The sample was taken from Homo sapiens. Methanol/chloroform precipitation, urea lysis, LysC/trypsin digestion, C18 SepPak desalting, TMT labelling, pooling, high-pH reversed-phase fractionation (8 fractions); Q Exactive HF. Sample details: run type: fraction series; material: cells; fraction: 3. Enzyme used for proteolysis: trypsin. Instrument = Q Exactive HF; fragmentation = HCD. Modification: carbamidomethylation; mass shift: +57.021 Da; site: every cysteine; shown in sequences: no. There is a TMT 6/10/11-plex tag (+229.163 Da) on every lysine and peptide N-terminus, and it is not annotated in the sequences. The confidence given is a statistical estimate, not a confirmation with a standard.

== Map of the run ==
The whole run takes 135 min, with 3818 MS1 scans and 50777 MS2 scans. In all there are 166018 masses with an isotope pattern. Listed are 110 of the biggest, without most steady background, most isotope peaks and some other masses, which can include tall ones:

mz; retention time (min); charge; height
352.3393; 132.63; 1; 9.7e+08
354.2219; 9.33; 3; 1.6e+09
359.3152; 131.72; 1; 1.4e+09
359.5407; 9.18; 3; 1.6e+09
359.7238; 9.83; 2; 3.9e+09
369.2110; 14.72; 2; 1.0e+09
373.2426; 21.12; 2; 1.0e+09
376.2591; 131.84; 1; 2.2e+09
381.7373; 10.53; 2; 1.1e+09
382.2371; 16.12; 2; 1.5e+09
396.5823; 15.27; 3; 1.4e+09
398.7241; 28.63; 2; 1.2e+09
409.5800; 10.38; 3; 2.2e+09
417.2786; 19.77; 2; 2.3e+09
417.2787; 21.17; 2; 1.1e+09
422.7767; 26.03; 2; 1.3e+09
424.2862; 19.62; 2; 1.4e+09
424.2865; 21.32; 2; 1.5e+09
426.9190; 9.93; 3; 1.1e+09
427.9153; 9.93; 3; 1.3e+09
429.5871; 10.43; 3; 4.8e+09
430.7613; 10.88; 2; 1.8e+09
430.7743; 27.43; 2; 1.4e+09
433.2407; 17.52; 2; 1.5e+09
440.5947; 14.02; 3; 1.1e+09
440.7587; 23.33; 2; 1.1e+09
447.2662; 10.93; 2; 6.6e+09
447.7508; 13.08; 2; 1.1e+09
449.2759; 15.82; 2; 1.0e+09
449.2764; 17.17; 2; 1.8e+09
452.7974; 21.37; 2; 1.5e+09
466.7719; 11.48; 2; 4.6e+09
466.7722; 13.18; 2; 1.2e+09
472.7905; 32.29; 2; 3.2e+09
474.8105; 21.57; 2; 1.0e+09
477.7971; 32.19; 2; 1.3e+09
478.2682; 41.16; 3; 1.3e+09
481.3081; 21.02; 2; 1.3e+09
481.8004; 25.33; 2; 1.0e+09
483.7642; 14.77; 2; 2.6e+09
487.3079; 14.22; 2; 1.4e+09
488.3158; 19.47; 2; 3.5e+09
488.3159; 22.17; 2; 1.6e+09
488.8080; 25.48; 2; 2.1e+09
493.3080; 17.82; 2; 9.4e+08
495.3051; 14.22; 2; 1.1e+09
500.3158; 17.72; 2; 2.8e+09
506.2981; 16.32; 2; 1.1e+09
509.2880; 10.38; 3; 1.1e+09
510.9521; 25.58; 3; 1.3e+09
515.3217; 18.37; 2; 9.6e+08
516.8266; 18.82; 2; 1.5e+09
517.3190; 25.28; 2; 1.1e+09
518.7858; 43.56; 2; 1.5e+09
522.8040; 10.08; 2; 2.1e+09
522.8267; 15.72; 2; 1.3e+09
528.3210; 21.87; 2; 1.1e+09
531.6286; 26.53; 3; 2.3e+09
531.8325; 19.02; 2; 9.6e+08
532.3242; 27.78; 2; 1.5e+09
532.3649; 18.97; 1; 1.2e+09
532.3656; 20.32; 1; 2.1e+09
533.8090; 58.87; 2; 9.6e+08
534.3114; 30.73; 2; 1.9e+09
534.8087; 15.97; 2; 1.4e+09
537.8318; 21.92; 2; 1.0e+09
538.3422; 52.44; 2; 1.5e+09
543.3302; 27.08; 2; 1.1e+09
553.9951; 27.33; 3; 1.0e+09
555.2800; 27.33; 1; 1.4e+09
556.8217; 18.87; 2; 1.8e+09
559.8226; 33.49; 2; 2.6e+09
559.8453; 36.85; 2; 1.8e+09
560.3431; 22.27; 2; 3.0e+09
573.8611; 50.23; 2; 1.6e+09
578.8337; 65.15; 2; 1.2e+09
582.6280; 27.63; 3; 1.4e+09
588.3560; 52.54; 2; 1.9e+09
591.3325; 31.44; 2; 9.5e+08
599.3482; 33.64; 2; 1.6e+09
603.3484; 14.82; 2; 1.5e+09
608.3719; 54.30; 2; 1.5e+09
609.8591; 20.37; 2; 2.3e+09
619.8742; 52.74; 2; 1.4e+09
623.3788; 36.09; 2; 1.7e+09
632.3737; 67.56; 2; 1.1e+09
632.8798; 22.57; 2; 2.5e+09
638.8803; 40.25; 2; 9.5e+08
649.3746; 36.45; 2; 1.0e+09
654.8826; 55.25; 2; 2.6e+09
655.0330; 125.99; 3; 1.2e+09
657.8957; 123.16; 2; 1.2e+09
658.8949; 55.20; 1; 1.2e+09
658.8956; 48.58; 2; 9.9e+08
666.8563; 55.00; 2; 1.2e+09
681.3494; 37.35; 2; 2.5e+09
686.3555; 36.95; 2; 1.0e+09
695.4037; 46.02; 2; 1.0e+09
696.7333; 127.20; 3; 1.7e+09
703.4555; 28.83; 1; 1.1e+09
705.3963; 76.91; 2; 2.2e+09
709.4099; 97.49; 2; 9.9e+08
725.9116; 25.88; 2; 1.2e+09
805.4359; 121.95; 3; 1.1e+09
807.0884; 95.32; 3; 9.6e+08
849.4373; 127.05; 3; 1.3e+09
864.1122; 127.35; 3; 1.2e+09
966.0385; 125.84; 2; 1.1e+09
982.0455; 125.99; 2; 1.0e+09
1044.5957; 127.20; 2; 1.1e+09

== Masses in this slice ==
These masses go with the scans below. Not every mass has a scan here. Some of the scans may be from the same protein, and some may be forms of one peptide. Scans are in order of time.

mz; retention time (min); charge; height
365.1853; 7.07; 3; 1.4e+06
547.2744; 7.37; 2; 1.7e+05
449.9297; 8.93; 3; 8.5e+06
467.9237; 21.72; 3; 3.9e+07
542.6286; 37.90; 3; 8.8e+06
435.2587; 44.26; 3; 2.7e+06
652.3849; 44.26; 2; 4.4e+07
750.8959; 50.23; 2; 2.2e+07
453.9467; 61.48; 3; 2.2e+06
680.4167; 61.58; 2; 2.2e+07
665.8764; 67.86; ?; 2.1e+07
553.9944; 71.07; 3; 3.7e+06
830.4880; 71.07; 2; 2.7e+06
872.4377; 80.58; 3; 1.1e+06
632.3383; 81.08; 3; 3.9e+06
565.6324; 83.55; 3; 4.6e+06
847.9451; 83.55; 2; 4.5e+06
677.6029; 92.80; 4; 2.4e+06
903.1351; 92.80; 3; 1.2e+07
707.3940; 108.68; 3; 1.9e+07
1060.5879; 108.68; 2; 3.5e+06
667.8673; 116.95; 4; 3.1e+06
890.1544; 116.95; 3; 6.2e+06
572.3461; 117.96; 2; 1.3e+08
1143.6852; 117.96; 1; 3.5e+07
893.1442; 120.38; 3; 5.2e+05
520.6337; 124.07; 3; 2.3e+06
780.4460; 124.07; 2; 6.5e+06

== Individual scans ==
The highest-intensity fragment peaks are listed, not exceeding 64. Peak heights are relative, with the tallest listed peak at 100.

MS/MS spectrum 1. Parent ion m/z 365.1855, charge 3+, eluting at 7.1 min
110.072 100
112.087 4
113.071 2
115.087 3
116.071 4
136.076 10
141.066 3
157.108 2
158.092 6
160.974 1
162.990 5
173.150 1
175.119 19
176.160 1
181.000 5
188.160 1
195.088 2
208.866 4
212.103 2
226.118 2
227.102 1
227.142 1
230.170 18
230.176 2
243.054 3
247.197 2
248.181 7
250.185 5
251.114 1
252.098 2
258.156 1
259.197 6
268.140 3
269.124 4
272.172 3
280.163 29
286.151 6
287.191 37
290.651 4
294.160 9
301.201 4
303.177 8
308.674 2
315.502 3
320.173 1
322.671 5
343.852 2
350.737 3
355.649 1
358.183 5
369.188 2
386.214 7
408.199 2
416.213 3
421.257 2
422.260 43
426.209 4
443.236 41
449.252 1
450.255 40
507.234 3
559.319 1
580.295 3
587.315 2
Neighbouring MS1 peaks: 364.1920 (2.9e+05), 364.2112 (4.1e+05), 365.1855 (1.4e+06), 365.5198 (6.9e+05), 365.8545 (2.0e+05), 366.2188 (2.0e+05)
Peak annotations:
* 175.119 = y1
* 303.177 = y2
* 507.234 = y4
* 287.191 = b1
* 450.255 = b2
* 587.315 = b3
* 294.160 = b3(2+)
* 322.671 = b4(2+)
* 157.108 = y1-H2O
* 158.092 = y1-NH3
* 286.151 = y2-NH3
* 386.214 = y3-CH4SO
* 443.236 = y4-CH4SO
* 580.295 = y5-CH4SO
* 259.197 = a1
* 422.260 = a2
* 559.319 = a3
* 343.852 = parent-CH4SO(3+)
* 195.088 = int. HG
* 110.072 = imm H
* 112.087 = imm R-NH3
* 136.076 = imm Y
* 230.170 = tag ion
Putative peptide: GYHGM(ox)QR (0.99)
Source protein: Pseudouridylate synthase 1 homolog (PUS1, Q9Y606)

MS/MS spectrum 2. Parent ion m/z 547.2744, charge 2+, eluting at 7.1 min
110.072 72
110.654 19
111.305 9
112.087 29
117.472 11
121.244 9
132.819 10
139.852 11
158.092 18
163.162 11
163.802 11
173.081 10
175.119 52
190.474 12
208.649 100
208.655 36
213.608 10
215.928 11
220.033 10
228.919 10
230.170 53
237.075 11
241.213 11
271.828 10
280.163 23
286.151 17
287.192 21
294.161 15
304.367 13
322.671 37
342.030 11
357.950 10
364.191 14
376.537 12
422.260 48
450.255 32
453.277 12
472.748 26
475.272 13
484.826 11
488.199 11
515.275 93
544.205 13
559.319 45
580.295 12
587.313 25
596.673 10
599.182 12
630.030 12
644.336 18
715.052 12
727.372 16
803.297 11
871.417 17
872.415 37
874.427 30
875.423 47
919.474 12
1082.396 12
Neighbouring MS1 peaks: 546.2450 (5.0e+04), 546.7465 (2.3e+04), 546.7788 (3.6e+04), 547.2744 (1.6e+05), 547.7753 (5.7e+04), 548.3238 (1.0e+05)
Same neutral mass as scan 1, at another charge and at about the same time. Shared peaks include scan 1's b1, b2, b3, b4(2+) and y1.
Peak annotations:
* 175.119 = y1
* 287.192 = b1
* 450.255 = b2
* 587.313 = b3
* 644.336 = b4
* 322.671 = b4(2+)
* 158.092 = y1-NH3
* 286.151 = y2-NH3
* 580.295 = y5-CH4SO
* 727.372 = b5-CH4SO
* 422.260 = a2
* 559.319 = a3
* 515.275 = parent-CH4SO(2+)
* 110.072 = imm H
* 112.087 = imm R-NH3
* 230.170 = tag ion
Putative peptide: GYHGM(ox)QR (0.95)
Source protein: Pseudouridylate synthase 1 homolog (PUS1, Q9Y606)

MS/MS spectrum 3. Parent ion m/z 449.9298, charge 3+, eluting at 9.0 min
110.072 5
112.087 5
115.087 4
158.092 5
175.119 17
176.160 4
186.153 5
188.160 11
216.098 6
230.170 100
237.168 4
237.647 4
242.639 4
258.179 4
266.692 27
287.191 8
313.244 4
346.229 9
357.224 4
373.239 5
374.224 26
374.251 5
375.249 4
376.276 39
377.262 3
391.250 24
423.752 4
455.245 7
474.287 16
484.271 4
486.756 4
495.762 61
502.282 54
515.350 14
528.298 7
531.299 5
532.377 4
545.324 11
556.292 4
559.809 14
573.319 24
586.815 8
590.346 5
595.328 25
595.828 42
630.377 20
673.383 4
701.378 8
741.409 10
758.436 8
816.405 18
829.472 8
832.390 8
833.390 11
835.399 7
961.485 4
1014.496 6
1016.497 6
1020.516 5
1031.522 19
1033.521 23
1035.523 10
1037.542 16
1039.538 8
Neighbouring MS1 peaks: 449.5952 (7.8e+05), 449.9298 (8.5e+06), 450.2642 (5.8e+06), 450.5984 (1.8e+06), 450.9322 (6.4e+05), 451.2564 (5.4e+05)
Peak annotations:
* 376.276 = y1
* 532.377 = y2
* 266.692 = y2(2+)
* 423.752 = y5(2+)
* 531.299 = y7(2+)
* 287.191 = b1
* 374.224 = b2
* 502.282 = b3
* 573.319 = b4
* 701.378 = b5
* 816.405 = b6
* 486.756 = b7(2+)
* 515.350 = y2-NH3
* 258.179 = y2-NH3(2+)
* 630.377 = y3-NH3
* 758.436 = y4-NH3
* 829.472 = y5-NH3
* 484.271 = b3-H2O
* 556.292 = b4-NH3
* 346.229 = a2
* 474.287 = a3
* 545.324 = a4
* 673.383 = a5
* 112.087 = imm R-NH3
* 230.170 = tag ion
Putative peptide: GSQAQDRK (0.99)
Source protein: ATP-dependent translocase ABCB1 (ABCB1, P08183)

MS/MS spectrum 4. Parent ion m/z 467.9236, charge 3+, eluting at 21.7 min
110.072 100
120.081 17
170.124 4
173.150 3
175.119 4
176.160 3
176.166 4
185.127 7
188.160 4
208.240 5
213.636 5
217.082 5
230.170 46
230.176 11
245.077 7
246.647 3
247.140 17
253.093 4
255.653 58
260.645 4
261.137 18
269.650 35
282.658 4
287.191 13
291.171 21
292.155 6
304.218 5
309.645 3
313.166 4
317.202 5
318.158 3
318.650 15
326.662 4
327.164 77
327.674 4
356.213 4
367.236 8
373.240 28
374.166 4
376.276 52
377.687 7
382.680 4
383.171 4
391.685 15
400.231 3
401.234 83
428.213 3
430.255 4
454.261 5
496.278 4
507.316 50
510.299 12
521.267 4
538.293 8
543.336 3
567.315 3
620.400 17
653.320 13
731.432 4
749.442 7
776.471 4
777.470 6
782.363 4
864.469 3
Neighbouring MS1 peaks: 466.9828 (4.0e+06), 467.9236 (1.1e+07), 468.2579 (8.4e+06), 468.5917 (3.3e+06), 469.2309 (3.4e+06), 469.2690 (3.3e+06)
Peak annotations:
* 376.276 = y1
* 507.316 = y2
* 620.400 = y3
* 749.442 = y4
* 864.469 = y5
* 287.191 = b1
* 401.234 = b2
* 538.293 = b3
* 269.650 = b3(2+)
* 653.320 = b4
* 327.164 = b4(2+)
* 782.363 = b5
* 391.685 = b5(2+)
* 731.432 = y4-H2O
* 521.267 = b3-NH3
* 260.645 = b3-H2O(2+)
* 261.137 = b3-NH3(2+)
* 318.158 = b4-H2O(2+)
* 318.650 = b4-NH3(2+)
* 382.680 = b5-H2O(2+)
* 383.171 = b5-NH3(2+)
* 373.240 = a2
* 510.299 = a3
* 217.082 = int. DE-CO
* 245.077 = int. DE
* 253.093 = int. HD
* 110.072 = imm H
* 230.170 = tag ion
Putative peptide: GNHDELMK (0.99)
Source protein: ATP-dependent translocase ABCB1 (ABCB1, P08183)

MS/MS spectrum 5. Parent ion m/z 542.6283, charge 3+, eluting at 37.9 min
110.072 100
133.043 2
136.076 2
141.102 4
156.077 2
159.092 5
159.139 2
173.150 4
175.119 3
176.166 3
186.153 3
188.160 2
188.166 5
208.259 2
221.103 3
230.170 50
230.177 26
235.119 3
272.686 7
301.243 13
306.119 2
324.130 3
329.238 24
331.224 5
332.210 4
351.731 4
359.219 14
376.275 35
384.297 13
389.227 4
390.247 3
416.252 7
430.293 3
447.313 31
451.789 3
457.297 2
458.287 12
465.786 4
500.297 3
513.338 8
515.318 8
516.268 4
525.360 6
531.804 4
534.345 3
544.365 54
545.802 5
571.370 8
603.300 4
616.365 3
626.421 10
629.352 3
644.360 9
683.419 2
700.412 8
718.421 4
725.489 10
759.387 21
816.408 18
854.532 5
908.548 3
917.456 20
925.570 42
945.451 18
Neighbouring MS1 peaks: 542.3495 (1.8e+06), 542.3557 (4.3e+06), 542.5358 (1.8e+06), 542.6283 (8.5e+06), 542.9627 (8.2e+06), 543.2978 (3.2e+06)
Peak annotations:
* 376.275 = y1
* 447.313 = y2
* 544.365 = y3
* 272.686 = y3(2+)
* 329.238 = b1
* 515.318 = b2
* 644.360 = b3
* 759.387 = b4
* 816.408 = b5
* 945.451 = b6
* 301.243 = a1
* 616.365 = a3
* 917.456 = a6
* 235.119 = int. HP
* 306.119 = int. GEH-H2O
* 324.130 = int. GEH
* 110.072 = imm H
* 159.092 = imm W
* 230.170 = tag ion
Putative peptide: VWEDGEHPAK (0.99)
Source protein: Pseudouridylate synthase 1 homolog (PUS1, Q9Y606)

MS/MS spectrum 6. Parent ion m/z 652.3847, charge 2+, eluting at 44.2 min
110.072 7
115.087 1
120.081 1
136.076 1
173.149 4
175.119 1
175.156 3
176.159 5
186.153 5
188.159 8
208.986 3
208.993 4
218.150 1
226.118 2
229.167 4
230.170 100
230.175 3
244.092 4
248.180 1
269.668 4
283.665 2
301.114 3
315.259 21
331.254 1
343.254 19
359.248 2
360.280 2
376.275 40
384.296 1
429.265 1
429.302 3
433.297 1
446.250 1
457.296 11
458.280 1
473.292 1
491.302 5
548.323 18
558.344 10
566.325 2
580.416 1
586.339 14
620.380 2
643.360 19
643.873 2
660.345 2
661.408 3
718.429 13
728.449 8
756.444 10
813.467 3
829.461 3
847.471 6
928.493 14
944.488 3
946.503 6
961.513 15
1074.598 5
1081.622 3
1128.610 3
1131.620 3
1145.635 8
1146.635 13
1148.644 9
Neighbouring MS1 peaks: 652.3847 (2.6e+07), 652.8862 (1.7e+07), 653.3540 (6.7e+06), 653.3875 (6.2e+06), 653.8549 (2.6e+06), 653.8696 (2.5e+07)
Peak annotations:
* 376.275 = y1
* 491.302 = y2
* 548.323 = y3
* 661.408 = y4
* 718.429 = y5
* 847.471 = y6
* 961.513 = y7
* 343.254 = b1
* 457.296 = b2
* 586.339 = b3
* 643.360 = b4
* 756.444 = b5
* 813.467 = b6
* 928.493 = b7
* 359.248 = y1-NH3
* 473.292 = y2-H2O
* 829.461 = y6-H2O
* 944.488 = y7-NH3
* 315.259 = a1
* 429.302 = a2
* 558.344 = a3
* 728.449 = a5
* 643.873 = parent-NH3(2+)
* 244.092 = int. NE
* 301.114 = int. NEG
* 230.170 = tag ion
Putative peptide: INEGIGDK (0.99)
Source protein: ATP-dependent translocase ABCB1 (ABCB1, P08183)

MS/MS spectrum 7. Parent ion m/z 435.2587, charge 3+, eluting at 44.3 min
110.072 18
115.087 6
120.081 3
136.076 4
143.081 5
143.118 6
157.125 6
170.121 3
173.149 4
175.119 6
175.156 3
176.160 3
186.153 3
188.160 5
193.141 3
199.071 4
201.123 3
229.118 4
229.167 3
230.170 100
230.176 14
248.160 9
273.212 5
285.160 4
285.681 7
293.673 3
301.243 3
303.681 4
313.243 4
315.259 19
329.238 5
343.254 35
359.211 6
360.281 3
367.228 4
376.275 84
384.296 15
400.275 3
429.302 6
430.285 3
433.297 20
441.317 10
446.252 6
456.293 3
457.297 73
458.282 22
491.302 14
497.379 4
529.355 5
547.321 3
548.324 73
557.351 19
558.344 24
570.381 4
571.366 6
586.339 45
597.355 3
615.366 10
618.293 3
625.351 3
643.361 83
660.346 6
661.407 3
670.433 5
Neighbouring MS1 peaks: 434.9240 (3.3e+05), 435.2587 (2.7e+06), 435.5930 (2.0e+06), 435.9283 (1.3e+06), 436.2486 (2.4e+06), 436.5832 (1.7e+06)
Same neutral mass as scan 6, at another charge and at about the same time. Shared peaks include that scan's b1, b2, b3, b4, y1, y2, y3 and y4.
Peak annotations:
* 376.275 = y1
* 491.302 = y2
* 548.324 = y3
* 661.407 = y4
* 343.254 = b1
* 457.297 = b2
* 586.339 = b3
* 643.361 = b4
* 625.351 = b4-H2O
* 315.259 = a1
* 429.302 = a2
* 558.344 = a3
* 615.366 = a4
* 230.170 = tag ion
Putative peptide: INEGIGDK (0.99)
Source protein: ATP-dependent translocase ABCB1 (ABCB1, P08183)

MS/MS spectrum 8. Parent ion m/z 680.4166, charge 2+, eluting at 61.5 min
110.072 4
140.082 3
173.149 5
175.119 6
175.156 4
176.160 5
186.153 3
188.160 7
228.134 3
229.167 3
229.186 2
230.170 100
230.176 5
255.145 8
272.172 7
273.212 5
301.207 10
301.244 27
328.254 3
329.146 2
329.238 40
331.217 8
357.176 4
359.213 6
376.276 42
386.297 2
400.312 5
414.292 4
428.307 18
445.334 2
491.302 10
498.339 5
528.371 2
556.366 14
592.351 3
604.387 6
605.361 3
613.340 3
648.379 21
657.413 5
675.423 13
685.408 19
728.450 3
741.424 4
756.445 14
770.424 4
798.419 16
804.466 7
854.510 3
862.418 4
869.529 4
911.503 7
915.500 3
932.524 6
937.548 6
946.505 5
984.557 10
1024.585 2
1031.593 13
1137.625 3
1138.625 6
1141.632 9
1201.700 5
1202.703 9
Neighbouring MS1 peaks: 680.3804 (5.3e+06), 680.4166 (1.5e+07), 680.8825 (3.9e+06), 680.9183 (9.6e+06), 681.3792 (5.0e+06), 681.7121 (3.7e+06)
Peak annotations:
* 376.276 = y1
* 491.302 = y2
* 604.387 = y3
* 675.423 = y4
* 804.466 = y5
* 932.524 = y6
* 1031.593 = y7
* 329.238 = b1
* 428.307 = b2
* 556.366 = b3
* 685.408 = b4
* 756.445 = b5
* 869.529 = b6
* 984.557 = b7
* 657.413 = y4-H2O
* 915.500 = y6-NH3
* 301.244 = a1
* 400.312 = a2
* 528.371 = a3
* 728.450 = a5
* 228.134 = int. VQ
* 329.146 = int. QEA
* 357.176 = int. VQE
* 230.170 = tag ion
Putative peptide: VVQEALDK (0.99)
Source protein: ATP-dependent translocase ABCB1 (ABCB1, P08183) (or a close relative)

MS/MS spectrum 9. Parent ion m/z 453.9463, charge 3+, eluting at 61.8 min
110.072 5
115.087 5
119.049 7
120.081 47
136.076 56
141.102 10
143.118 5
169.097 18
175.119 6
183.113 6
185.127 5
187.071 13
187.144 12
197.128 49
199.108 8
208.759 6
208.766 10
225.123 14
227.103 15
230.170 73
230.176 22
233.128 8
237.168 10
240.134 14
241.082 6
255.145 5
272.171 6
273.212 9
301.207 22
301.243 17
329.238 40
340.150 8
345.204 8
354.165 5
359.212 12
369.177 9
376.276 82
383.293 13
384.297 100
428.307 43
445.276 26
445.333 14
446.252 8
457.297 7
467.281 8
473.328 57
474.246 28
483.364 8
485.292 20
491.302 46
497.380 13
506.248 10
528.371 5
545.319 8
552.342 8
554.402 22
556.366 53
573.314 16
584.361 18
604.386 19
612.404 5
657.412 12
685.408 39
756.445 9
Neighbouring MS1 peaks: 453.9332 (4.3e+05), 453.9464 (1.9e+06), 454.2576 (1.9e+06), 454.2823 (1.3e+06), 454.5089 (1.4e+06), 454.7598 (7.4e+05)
The same neutral mass as scan 8, at another charge and at about the same time. Shared peaks include scan 8's b1, b2, b3, b4, b5, y1, y2 and y3.
Peak annotations:
* 376.276 = y1
* 491.302 = y2
* 604.386 = y3
* 329.238 = b1
* 428.307 = b2
* 556.366 = b3
* 685.408 = b4
* 756.445 = b5
* 657.412 = y4-H2O
* 301.243 = a1
* 528.371 = a3
* 230.170 = tag ion
Putative peptide: VVQEALDK (0.99)
Source protein: ATP-dependent translocase ABCB1 (ABCB1, P08183) (or a close relative)

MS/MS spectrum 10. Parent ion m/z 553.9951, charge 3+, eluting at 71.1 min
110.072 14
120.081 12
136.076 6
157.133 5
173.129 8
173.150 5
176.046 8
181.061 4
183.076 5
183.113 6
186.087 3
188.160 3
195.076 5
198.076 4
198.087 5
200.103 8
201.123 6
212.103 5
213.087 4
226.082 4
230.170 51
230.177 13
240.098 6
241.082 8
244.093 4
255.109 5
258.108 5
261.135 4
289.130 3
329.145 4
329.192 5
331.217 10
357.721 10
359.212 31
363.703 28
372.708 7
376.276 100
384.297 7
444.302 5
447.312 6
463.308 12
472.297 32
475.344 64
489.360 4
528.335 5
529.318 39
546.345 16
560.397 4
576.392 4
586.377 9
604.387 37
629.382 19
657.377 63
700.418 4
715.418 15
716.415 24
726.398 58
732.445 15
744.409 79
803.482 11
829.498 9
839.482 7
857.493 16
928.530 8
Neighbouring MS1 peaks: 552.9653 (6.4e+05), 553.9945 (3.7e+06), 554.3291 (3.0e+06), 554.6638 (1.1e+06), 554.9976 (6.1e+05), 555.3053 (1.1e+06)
Peak annotations:
* 376.276 = y1
* 475.344 = y2
* 604.387 = y3
* 732.445 = y4
* 803.482 = y5
* 359.212 = b1
* 472.297 = b2
* 529.318 = b3
* 657.377 = b4
* 744.409 = b5
* 857.493 = b6
* 928.530 = b7
* 586.377 = y3-H2O
* 715.418 = y4-NH3
* 357.721 = y4-H2O(2+)
* 726.398 = b5-H2O
* 839.482 = b6-H2O
* 331.217 = a1
* 444.302 = a2
* 629.382 = a4
* 716.415 = a5
* 829.498 = a6
* 173.129 = int. SL-CO
* 183.113 = int. SL-H2O
* 186.087 = int. GQ
* 200.103 = int. AQ
* 201.123 = int. SL
* 240.098 = int. QE-H2O
* 258.108 = int. QE
* 329.145 = int. AQE
* 230.170 = tag ion
Putative peptide: ELGQSLAQEVK (0.99)
Source protein: Alanine--tRNA ligase, mitochondrial (AARS2, Q5JTZ9)

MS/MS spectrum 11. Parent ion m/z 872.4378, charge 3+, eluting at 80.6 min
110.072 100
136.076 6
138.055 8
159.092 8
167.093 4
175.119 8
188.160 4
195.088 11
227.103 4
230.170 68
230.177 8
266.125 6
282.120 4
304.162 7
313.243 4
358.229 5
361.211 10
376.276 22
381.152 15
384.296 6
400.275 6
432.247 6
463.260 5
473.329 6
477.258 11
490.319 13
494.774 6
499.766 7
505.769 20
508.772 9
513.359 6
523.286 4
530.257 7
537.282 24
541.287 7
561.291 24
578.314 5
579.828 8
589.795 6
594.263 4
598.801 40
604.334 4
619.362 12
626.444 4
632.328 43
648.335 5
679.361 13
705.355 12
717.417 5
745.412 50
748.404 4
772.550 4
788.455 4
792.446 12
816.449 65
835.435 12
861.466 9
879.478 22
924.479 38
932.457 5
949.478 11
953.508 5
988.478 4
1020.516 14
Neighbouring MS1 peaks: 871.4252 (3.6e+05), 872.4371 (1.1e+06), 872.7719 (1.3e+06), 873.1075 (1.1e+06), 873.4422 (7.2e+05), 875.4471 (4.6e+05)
Peak annotations:
* 376.276 = y1
* 490.319 = y2
* 619.362 = y3
* 748.404 = y4
* 835.435 = y5
* 949.478 = y6
* 1020.516 = y7
* 361.211 = b1
* 432.247 = b2
* 561.291 = b3
* 632.328 = b4
* 745.412 = b5
* 816.449 = b6
* 953.508 = b7
* 477.258 = b7(2+)
* 505.769 = b8(2+)
* 541.287 = b9(2+)
* 598.801 = b10(2+)
* 648.335 = b11(2+)
* 705.355 = b12(2+)
* 932.457 = y6-NH3
* 589.795 = b10-H2O(2+)
* 604.334 = a4
* 717.417 = a5
* 788.455 = a6
* 167.093 = int. HG-CO
* 195.088 = int. HG
* 266.125 = int. AHG
* 381.152 = int. HGAD
* 110.072 = imm H
* 159.092 = imm W
* 230.170 = tag ion
Putative peptide: MAEALAHGADVNWANSEENK (0.99)
Source protein: Arf-GAP with coiled-coil, ANK repeat and PH domain-containing protein 2 (ACAP2, Q15057)

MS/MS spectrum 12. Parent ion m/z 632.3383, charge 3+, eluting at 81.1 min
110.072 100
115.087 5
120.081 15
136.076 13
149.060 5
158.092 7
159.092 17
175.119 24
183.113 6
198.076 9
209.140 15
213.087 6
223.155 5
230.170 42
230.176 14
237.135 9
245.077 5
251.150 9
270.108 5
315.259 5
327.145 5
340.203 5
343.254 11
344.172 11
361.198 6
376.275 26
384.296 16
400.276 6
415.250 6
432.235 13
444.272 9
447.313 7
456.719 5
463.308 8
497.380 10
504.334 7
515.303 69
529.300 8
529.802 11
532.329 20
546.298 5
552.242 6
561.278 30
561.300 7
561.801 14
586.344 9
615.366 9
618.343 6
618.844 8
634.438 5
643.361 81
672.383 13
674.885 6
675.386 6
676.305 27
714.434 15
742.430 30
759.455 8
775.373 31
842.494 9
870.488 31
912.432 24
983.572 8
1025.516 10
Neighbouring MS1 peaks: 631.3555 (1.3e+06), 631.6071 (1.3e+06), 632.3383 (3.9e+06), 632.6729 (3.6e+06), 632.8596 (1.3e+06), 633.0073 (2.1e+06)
Peak annotations:
* 175.119 = y1
* 361.198 = y2
* 432.235 = y3
* 561.278 = y4
* 676.305 = y5
* 775.373 = y6
* 912.432 = y7
* 456.719 = y7(2+)
* 1025.516 = y8
* 343.254 = b1
* 400.276 = b2
* 515.303 = b3
* 643.361 = b4
* 742.430 = b5
* 870.488 = b6
* 983.572 = b7
* 158.092 = y1-NH3
* 344.172 = y2-NH3
* 315.259 = a1
* 615.366 = a4
* 714.434 = a5
* 842.494 = a6
* 209.140 = int. HV-CO
* 223.155 = int. LH-CO
* 237.135 = int. HV
* 245.077 = int. DE
* 251.150 = int. LH
* 110.072 = imm H
* 159.092 = imm W
* 230.170 = tag ion
Putative peptide: LGDQVQLHVDEAWR (0.99)
Source protein: Alanine--tRNA ligase, mitochondrial (AARS2, Q5JTZ9)

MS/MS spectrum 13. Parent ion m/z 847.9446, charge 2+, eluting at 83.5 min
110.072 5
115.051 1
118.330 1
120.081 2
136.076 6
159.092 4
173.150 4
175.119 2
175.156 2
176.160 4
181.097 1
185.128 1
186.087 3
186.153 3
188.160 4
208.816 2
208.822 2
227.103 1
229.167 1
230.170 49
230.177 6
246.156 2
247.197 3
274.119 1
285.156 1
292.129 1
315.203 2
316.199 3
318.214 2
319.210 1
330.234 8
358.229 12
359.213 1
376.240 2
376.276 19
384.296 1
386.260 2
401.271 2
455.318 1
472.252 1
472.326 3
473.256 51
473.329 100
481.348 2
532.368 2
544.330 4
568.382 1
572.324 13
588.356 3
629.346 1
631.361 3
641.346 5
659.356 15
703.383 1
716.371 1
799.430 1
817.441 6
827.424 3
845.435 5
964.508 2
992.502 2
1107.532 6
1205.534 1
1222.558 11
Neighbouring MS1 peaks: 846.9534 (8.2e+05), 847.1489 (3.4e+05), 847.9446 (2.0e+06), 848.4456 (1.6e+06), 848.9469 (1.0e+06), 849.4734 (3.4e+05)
Peak annotations:
* 376.276 = y1
* 473.329 = y2
* 588.356 = y3
* 703.383 = y4
* 358.229 = b1
* 473.256 = b2
* 572.324 = b3
* 659.356 = b4
* 845.435 = b5
* 992.502 = b6
* 1107.532 = b7
* 1222.558 = b8
* 455.318 = y2-H2O
* 641.346 = b4-H2O
* 827.424 = b5-H2O
* 1205.534 = b8-NH3
* 330.234 = a1
* 544.330 = a3
* 631.361 = a4
* 817.441 = a5
* 964.508 = a6
* 274.119 = int. SW
* 120.081 = imm F
* 159.092 = imm W
* 230.170 = tag ion
Putative peptide: QDVSWFDDPK (0.99)
Source protein: ATP-dependent translocase ABCB1 (ABCB1, P08183)

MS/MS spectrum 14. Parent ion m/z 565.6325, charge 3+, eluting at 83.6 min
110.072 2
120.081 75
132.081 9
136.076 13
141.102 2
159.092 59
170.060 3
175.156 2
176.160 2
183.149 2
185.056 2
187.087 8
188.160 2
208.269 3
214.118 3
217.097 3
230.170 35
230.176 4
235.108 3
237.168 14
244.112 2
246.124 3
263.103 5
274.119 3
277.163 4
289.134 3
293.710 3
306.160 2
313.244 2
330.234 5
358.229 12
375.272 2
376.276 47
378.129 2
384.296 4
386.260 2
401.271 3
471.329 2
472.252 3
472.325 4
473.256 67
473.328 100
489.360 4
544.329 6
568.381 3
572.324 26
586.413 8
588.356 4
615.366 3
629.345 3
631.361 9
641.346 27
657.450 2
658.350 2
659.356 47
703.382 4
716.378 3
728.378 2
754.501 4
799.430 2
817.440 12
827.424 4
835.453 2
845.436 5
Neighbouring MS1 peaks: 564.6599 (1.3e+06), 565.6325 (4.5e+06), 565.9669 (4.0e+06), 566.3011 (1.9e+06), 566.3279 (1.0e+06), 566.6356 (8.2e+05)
Same neutral mass as scan 13, at another charge and at about the same time. Shared peaks include scan 13's b2, b3, b4, b5, y1, y2, y3 and y4.
Peak annotations:
* 376.276 = y1
* 473.328 = y2
* 237.168 = y2(2+)
* 588.356 = y3
* 703.382 = y4
* 358.229 = b1
* 473.256 = b2
* 572.324 = b3
* 659.356 = b4
* 845.436 = b5
* 641.346 = b4-H2O
* 827.424 = b5-H2O
* 330.234 = a1
* 544.329 = a3
* 631.361 = a4
* 817.440 = a5
* 235.108 = int. FD-CO
* 246.124 = int. SW-CO
* 263.103 = int. FD
* 274.119 = int. SW
* 378.129 = int. FDD
* 120.081 = imm F
* 159.092 = imm W
* 230.170 = tag ion
Putative peptide: QDVSWFDDPK (0.99)
Source protein: ATP-dependent translocase ABCB1 (ABCB1, P08183)

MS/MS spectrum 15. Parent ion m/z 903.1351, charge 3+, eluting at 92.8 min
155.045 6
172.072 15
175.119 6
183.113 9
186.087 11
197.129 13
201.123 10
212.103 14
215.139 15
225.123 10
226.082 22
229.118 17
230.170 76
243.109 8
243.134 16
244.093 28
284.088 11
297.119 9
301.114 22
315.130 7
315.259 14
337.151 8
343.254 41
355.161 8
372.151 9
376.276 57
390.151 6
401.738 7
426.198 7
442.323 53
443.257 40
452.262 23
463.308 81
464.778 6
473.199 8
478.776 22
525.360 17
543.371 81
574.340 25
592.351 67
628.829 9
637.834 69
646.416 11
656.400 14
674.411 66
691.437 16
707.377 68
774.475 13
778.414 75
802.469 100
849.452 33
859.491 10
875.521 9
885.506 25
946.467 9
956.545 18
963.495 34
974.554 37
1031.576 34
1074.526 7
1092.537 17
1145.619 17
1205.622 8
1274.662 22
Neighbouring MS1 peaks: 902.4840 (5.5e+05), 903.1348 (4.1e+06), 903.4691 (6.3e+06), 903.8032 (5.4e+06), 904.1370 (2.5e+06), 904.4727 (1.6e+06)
Peak annotations:
* 376.276 = y1
* 463.308 = y2
* 592.351 = y3
* 707.377 = y4
* 778.414 = y5
* 849.452 = y6
* 963.495 = y7
* 1092.537 = y8
* 1205.622 = y9
* 343.254 = b1
* 442.323 = b2
* 543.371 = b3
* 674.411 = b4
* 802.469 = b5
* 974.554 = b7
* 1031.576 = b8
* 1145.619 = b9
* 1274.662 = b10
* 574.340 = y3-H2O
* 946.467 = y7-NH3
* 1074.526 = y8-H2O
* 525.360 = b3-H2O
* 656.400 = b4-H2O
* 885.506 = b6-H2O
* 956.545 = b7-H2O
* 315.259 = a1
* 646.416 = a4
* 774.475 = a5
* 172.072 = int. GN
* 183.113 = int. VT-H2O
* 186.087 = int. NA
* 201.123 = int. VT
* 215.139 = int. EL-CO
* 225.123 = int. EL-H2O
* 226.082 = int. NE-H2O
* 229.118 = int. EV
* 243.109 = int. AGN
* 243.134 = int. EL
* 244.093 = int. NE
* 297.119 = int. ENA-H2O
* 301.114 = int. GNE
* 315.130 = int. ENA
* 372.151 = int. AGNE
* 230.170 = tag ion
Putative peptide: LVTMQTAGNEVELENAADESK (0.99)
Source protein: ATP-dependent translocase ABCB1 (ABCB1, P08183)

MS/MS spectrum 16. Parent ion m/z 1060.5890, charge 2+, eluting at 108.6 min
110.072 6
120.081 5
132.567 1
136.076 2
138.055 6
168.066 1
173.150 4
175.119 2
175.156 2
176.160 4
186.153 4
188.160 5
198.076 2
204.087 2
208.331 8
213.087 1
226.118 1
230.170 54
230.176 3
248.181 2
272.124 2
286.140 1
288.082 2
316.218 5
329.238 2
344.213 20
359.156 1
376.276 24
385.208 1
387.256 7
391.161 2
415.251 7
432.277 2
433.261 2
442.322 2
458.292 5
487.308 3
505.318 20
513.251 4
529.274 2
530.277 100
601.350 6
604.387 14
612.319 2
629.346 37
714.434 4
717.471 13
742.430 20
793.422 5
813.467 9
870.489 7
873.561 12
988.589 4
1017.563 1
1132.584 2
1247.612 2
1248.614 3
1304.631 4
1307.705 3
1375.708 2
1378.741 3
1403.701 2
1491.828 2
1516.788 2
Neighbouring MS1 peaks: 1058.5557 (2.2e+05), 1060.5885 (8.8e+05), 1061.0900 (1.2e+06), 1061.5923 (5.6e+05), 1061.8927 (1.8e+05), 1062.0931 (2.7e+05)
Peak annotations:
* 376.276 = y1
* 505.318 = y2
* 604.387 = y3
* 717.471 = y4
* 873.561 = y6
* 988.589 = y7
* 1307.705 = y10
* 1378.741 = y11
* 1491.828 = y12
* 344.213 = b1
* 415.251 = b2
* 530.277 = b3
* 629.346 = b4
* 742.430 = b5
* 813.467 = b6
* 870.489 = b7
* 1017.563 = b8
* 1132.584 = b9
* 1247.612 = b10
* 1304.631 = b11
* 1403.701 = b12
* 1516.788 = b13
* 487.308 = y2-H2O
* 513.251 = b3-NH3
* 612.319 = b4-NH3
* 316.218 = a1
* 387.256 = a2
* 601.350 = a4
* 714.434 = a5
* 1375.708 = a12
* 272.124 = int. DGV
* 286.140 = int. ADV
* 288.082 = int. DDG
* 385.208 = int. DGVI
* 391.161 = int. AGFD
* 120.081 = imm F
* 230.170 = tag ion
* 1248.614 = b10+i
Putative peptide: NADVIAGFDDGVIVEK (0.99)
Source protein: ATP-dependent translocase ABCB1 (ABCB1, P08183)

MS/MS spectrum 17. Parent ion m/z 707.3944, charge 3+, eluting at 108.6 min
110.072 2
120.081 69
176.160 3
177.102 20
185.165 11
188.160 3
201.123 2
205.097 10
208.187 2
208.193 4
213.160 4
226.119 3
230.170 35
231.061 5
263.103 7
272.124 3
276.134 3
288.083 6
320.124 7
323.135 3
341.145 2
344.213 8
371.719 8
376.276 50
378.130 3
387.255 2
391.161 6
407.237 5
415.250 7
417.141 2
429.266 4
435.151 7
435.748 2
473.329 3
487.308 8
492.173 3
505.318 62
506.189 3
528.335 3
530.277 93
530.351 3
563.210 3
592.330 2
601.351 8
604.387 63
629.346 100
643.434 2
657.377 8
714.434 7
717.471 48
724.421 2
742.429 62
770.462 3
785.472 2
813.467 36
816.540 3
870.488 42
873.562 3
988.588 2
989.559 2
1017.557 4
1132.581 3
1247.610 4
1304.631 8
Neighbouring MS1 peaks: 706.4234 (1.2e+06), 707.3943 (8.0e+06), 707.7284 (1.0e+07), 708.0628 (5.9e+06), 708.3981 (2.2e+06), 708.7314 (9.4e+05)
Same neutral mass as scan 16, at another charge and at about the same time. Shared peaks include that scan's b10, b11, y1, y2, y3, y4, y6 and y7.
Peak annotations:
* 376.276 = y1
* 505.318 = y2
* 604.387 = y3
* 717.471 = y4
* 816.540 = y5
* 873.562 = y6
* 988.588 = y7
* 344.213 = b1
* 415.250 = b2
* 530.277 = b3
* 629.346 = b4
* 742.429 = b5
* 813.467 = b6
* 870.488 = b7
* 1017.557 = b8
* 1132.581 = b9
* 1247.610 = b10
* 1304.631 = b11
* 487.308 = y2-H2O
* 724.421 = b5-H2O
* 387.255 = a2
* 601.351 = a4
* 714.434 = a5
* 785.472 = a6
* 989.559 = a8
* 177.102 = int. GF-CO
* 185.165 = int. VI-CO
* 205.097 = int. GF
* 213.160 = int. VI
* 231.061 = int. DD
* 263.103 = int. FD
* 272.124 = int. DGV
* 276.134 = int. AGF
* 288.083 = int. DDG
* 320.124 = int. GFD
* 378.130 = int. FDD
* 391.161 = int. AGFD
* 435.151 = int. GFDD
* 120.081 = imm F
* 230.170 = tag ion
Putative peptide: NADVIAGFDDGVIVEK (0.99)
Source protein: ATP-dependent translocase ABCB1 (ABCB1, P08183)

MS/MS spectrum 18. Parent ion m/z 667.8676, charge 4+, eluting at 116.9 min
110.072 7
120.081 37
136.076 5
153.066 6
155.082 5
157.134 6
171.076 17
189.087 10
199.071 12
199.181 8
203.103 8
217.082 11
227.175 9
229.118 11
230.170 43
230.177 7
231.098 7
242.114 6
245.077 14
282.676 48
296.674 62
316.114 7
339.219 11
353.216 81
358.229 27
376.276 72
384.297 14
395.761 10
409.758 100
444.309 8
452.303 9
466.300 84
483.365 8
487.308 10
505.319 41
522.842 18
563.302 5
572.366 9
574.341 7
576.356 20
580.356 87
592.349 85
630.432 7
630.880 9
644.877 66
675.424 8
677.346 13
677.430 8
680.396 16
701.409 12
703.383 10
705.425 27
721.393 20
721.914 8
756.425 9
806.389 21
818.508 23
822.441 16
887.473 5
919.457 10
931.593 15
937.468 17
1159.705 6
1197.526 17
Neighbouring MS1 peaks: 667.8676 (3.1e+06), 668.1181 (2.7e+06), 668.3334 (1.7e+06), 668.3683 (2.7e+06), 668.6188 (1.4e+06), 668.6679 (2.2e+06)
Peak annotations:
* 376.276 = y1
* 505.319 = y2
* 721.393 = y4
* 822.441 = y5
* 937.468 = y6
* 358.229 = b1
* 296.674 = b3(2+)
* 705.425 = b4
* 353.216 = b4(2+)
* 818.508 = b5
* 409.758 = b5(2+)
* 931.593 = b6
* 466.300 = b6(2+)
* 522.842 = b7(2+)
* 1159.705 = b8
* 580.356 = b8(2+)
* 644.877 = b9(2+)
* 680.396 = b10(2+)
* 487.308 = y2-H2O
* 574.341 = y3-H2O
* 703.383 = y4-H2O
* 919.457 = y6-H2O
* 721.914 = b11-H2O(2+)
* 677.430 = a4
* 171.076 = int. TS-H2O
* 189.087 = int. TS
* 199.071 = int. DT-H2O
* 199.181 = int. IL-CO
* 203.103 = int. TE-CO
* 217.082 = int. DT
* 227.175 = int. IL
* 229.118 = int. LD
* 231.098 = int. TE
* 245.077 = int. DE
* 316.114 = int. DEA
* 110.072 = imm H
* 230.170 = tag ion
Putative peptide: QPHILLLDEATSALDTESEK (0.99)
Source protein: ATP-dependent translocase ABCB1 (ABCB1, P08183)
Further peaks fit a co-eluting peptide: FNADEFEDMVAEK, 3+, precursor 668.33. Ions: y3 576.356, y4 675.424, b4 677.346, b5 806.389, b8 1197.526

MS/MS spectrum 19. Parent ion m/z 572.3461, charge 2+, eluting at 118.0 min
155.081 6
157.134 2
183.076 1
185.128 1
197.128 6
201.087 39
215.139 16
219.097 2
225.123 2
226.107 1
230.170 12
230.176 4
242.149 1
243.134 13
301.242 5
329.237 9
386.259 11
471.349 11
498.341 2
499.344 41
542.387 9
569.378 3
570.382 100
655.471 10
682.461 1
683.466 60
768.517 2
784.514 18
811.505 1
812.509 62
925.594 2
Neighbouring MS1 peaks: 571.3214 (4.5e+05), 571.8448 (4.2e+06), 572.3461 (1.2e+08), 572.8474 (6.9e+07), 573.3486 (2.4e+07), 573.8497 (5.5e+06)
Peak annotations:
* 219.097 = y2
* 329.237 = b1
* 386.259 = b2
* 499.344 = b3
* 570.382 = b4
* 683.466 = b5
* 812.509 = b6
* 925.594 = b7
* 201.087 = y2-H2O
* 301.242 = a1
* 471.349 = a3
* 542.387 = a4
* 655.471 = a5
* 784.514 = a6
* 157.134 = int. LA-CO
* 185.128 = int. LA
* 215.139 = int. LE-CO
* 225.123 = int. LE-H2O
* 242.149 = int. GLA
* 243.134 = int. LE
* 230.170 = tag ion
Putative peptide: VGLALELEA (0.99)
Source protein: Non-selective voltage-gated ion channel VDAC2 (VDAC2, P45880)

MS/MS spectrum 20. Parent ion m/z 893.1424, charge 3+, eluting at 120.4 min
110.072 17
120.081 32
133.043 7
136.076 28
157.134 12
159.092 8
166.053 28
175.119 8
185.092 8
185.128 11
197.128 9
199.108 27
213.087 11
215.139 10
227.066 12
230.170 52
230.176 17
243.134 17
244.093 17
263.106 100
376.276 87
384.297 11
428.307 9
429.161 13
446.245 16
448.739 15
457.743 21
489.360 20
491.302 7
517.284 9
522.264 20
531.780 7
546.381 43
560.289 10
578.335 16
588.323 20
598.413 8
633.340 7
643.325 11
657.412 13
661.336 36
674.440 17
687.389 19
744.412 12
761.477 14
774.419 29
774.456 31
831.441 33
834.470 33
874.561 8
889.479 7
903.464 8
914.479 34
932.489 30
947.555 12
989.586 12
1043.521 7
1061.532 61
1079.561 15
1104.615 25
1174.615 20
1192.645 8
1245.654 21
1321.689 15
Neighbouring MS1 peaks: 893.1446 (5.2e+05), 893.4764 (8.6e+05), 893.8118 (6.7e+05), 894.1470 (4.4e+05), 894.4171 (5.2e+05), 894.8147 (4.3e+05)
Peak annotations:
* 376.276 = y1
* 489.360 = y2
* 546.381 = y3
* 674.440 = y4
* 834.470 = y5
* 947.555 = y6
* 446.245 = b2
* 560.289 = b3
* 661.336 = b4
* 774.419 = b5
* 831.441 = b6
* 932.489 = b7
* 1061.532 = b8
* 1174.615 = b9
* 1245.654 = b10
* 657.412 = y4-NH3
* 643.325 = b4-H2O
* 914.479 = b7-H2O
* 1043.521 = b8-H2O
* 633.340 = a4
* 157.134 = int. IA-CO
* 185.128 = int. IA
* 197.128 = int. TL-H2O
* 215.139 = int. TL
* 243.134 = int. EI
* 244.093 = int. DQ
* 133.043 = imm C(cam)
* 230.170 = tag ion
Putative peptide: TDNTLGTEIAIEDQICQGLK (0.99)
Source protein: Non-selective voltage-gated ion channel VDAC2 (VDAC2, P45880)

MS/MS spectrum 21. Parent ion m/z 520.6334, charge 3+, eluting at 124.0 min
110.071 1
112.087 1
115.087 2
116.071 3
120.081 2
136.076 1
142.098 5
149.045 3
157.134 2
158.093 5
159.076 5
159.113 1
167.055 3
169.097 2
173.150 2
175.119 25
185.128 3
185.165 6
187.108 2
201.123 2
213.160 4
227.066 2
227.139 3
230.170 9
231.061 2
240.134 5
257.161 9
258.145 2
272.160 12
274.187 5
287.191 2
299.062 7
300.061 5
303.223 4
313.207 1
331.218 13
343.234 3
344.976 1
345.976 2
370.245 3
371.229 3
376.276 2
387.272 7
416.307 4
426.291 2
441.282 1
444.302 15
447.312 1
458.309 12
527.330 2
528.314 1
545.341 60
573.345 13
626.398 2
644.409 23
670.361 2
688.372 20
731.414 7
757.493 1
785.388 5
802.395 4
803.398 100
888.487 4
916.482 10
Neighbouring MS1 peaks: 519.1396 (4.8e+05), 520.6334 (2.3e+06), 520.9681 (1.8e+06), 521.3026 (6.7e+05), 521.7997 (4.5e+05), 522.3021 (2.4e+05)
Peak annotations:
* 175.119 = y1
* 274.187 = y2
* 387.272 = y3
* 458.309 = y4
* 545.341 = y5
* 644.409 = y6
* 757.493 = y7
* 331.218 = b1
* 444.302 = b2
* 573.345 = b3
* 688.372 = b4
* 803.398 = b5
* 916.482 = b6
* 158.093 = y1-NH3
* 257.161 = y2-NH3
* 370.245 = y3-NH3
* 441.282 = y4-NH3
* 527.330 = y5-H2O
* 528.314 = y5-NH3
* 626.398 = y6-H2O
* 426.291 = b2-H2O
* 670.361 = b4-H2O
* 785.388 = b5-H2O
* 303.223 = a1
* 416.307 = a2
* 888.487 = a6
* 157.134 = int. AL-CO
* 159.076 = int. SA
* 159.113 = int. VS-CO
* 169.097 = int. VS-H2O
* 185.128 = int. AL
* 185.165 = int. LV-CO
* 187.108 = int. VS
* 213.160 = int. LV
* 231.061 = int. DD
* 240.134 = int. VSA-H2O
* 258.145 = int. VSA
* 272.160 = int. SAL
* 371.229 = int. LVSA
* 112.087 = imm R-NH3
* 230.170 = tag ion
Putative peptide: TIEDDLVSALVR (0.99)
Source protein: Pseudouridylate synthase 1 homolog (PUS1, Q9Y606)

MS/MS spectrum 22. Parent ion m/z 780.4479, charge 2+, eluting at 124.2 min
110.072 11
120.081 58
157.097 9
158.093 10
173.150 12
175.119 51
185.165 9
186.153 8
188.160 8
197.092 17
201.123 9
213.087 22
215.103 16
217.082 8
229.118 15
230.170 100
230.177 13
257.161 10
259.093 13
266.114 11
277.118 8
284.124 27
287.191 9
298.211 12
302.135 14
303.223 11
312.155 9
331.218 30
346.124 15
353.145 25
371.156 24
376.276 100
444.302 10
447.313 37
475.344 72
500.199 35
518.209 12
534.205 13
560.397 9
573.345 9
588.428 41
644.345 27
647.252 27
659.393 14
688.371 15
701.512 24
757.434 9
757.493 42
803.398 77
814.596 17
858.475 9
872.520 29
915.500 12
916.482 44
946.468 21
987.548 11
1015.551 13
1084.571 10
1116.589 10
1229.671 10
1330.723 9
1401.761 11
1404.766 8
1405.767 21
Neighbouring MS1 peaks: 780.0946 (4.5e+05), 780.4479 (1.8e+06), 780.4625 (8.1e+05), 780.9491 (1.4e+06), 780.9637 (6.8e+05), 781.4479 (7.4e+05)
Same neutral mass as scan 21, in a different charge state and at about the same time. Shared peaks include that scan's b1, b2, b3, b4, b5, b6, y1 and y7.
Peak annotations:
* 175.119 = y1
* 757.493 = y7
* 872.520 = y8
* 987.548 = y9
* 1116.589 = y10
* 1229.671 = y11
* 331.218 = b1
* 444.302 = b2
* 573.345 = b3
* 688.371 = b4
* 803.398 = b5
* 916.482 = b6
* 1015.551 = b7
* 158.093 = y1-NH3
* 257.161 = y2-NH3
* 1084.571 = b8-H2O
* 303.223 = a1
* 230.170 = tag ion
Putative peptide: TIEDDLVSALVR (0.99)
Source protein: Pseudouridylate synthase 1 homolog (PUS1, Q9Y606)

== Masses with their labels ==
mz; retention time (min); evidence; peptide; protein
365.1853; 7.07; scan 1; GYHGM(ox)QR; PUS1
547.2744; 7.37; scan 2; GYHGM(ox)QR; PUS1
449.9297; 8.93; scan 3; GSQAQDRK; ABCB1
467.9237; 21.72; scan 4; GNHDELMK; ABCB1
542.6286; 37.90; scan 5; VWEDGEHPAK; PUS1
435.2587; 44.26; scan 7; INEGIGDK; ABCB1
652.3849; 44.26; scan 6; INEGIGDK; ABCB1
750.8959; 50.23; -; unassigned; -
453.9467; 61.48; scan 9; VVQEALDK; ABCB1 (or a close relative)
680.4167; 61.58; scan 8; VVQEALDK; ABCB1 (or a close relative)
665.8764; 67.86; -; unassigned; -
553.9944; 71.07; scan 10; ELGQSLAQEVK; AARS2
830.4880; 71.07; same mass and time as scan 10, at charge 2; ELGQSLAQEVK; AARS2
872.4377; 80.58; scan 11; MAEALAHGADVNWANSEENK; ACAP2
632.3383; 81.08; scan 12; LGDQVQLHVDEAWR; AARS2
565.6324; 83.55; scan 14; QDVSWFDDPK; ABCB1
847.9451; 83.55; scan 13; QDVSWFDDPK; ABCB1
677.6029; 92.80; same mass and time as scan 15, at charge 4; LVTMQTAGNEVELENAADESK; ABCB1
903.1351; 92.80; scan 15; LVTMQTAGNEVELENAADESK; ABCB1
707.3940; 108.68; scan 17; NADVIAGFDDGVIVEK; ABCB1
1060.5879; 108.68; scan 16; NADVIAGFDDGVIVEK; ABCB1
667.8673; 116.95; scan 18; QPHILLLDEATSALDTESEK; ABCB1
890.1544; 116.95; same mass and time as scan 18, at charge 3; QPHILLLDEATSALDTESEK; ABCB1
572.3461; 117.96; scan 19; VGLALELEA; VDAC2
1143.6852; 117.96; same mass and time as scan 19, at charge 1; VGLALELEA; VDAC2
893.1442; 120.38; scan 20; TDNTLGTEIAIEDQICQGLK; VDAC2
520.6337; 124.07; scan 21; TIEDDLVSALVR; PUS1
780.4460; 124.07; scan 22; TIEDDLVSALVR; PUS1

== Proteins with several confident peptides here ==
- Scans 1, 2, 5, 21 and 22: 3 peptides of Pseudouridylate synthase 1 homolog (PUS1, Q9Y606). These scans cover residues 58-67, 96-102 and 111-122 of its 427 residues.
- Scans 3, 4, 6, 7, 8, 9, 13, 14, 15, 16, 17 and 18: 8 peptides of ATP-dependent translocase ABCB1 (ABCB1, P08183). These scans cover residues 182-189, 594-617, 625-645, 674-681, 799-808 and 1193-1220 of its 1280 residues. 1 of the peptides could also come from a close relative.
- Scans 10 and 12: 2 peptides of Alanine--tRNA ligase, mitochondrial (AARS2, Q5JTZ9). These scans cover residues 612-625 and 791-801 of its 985 residues.
- Scans 19 and 20: 2 peptides of Non-selective voltage-gated ion channel VDAC2 (VDAC2, P45880). These scans cover residues 88-107 and 286-294 of its 294 residues.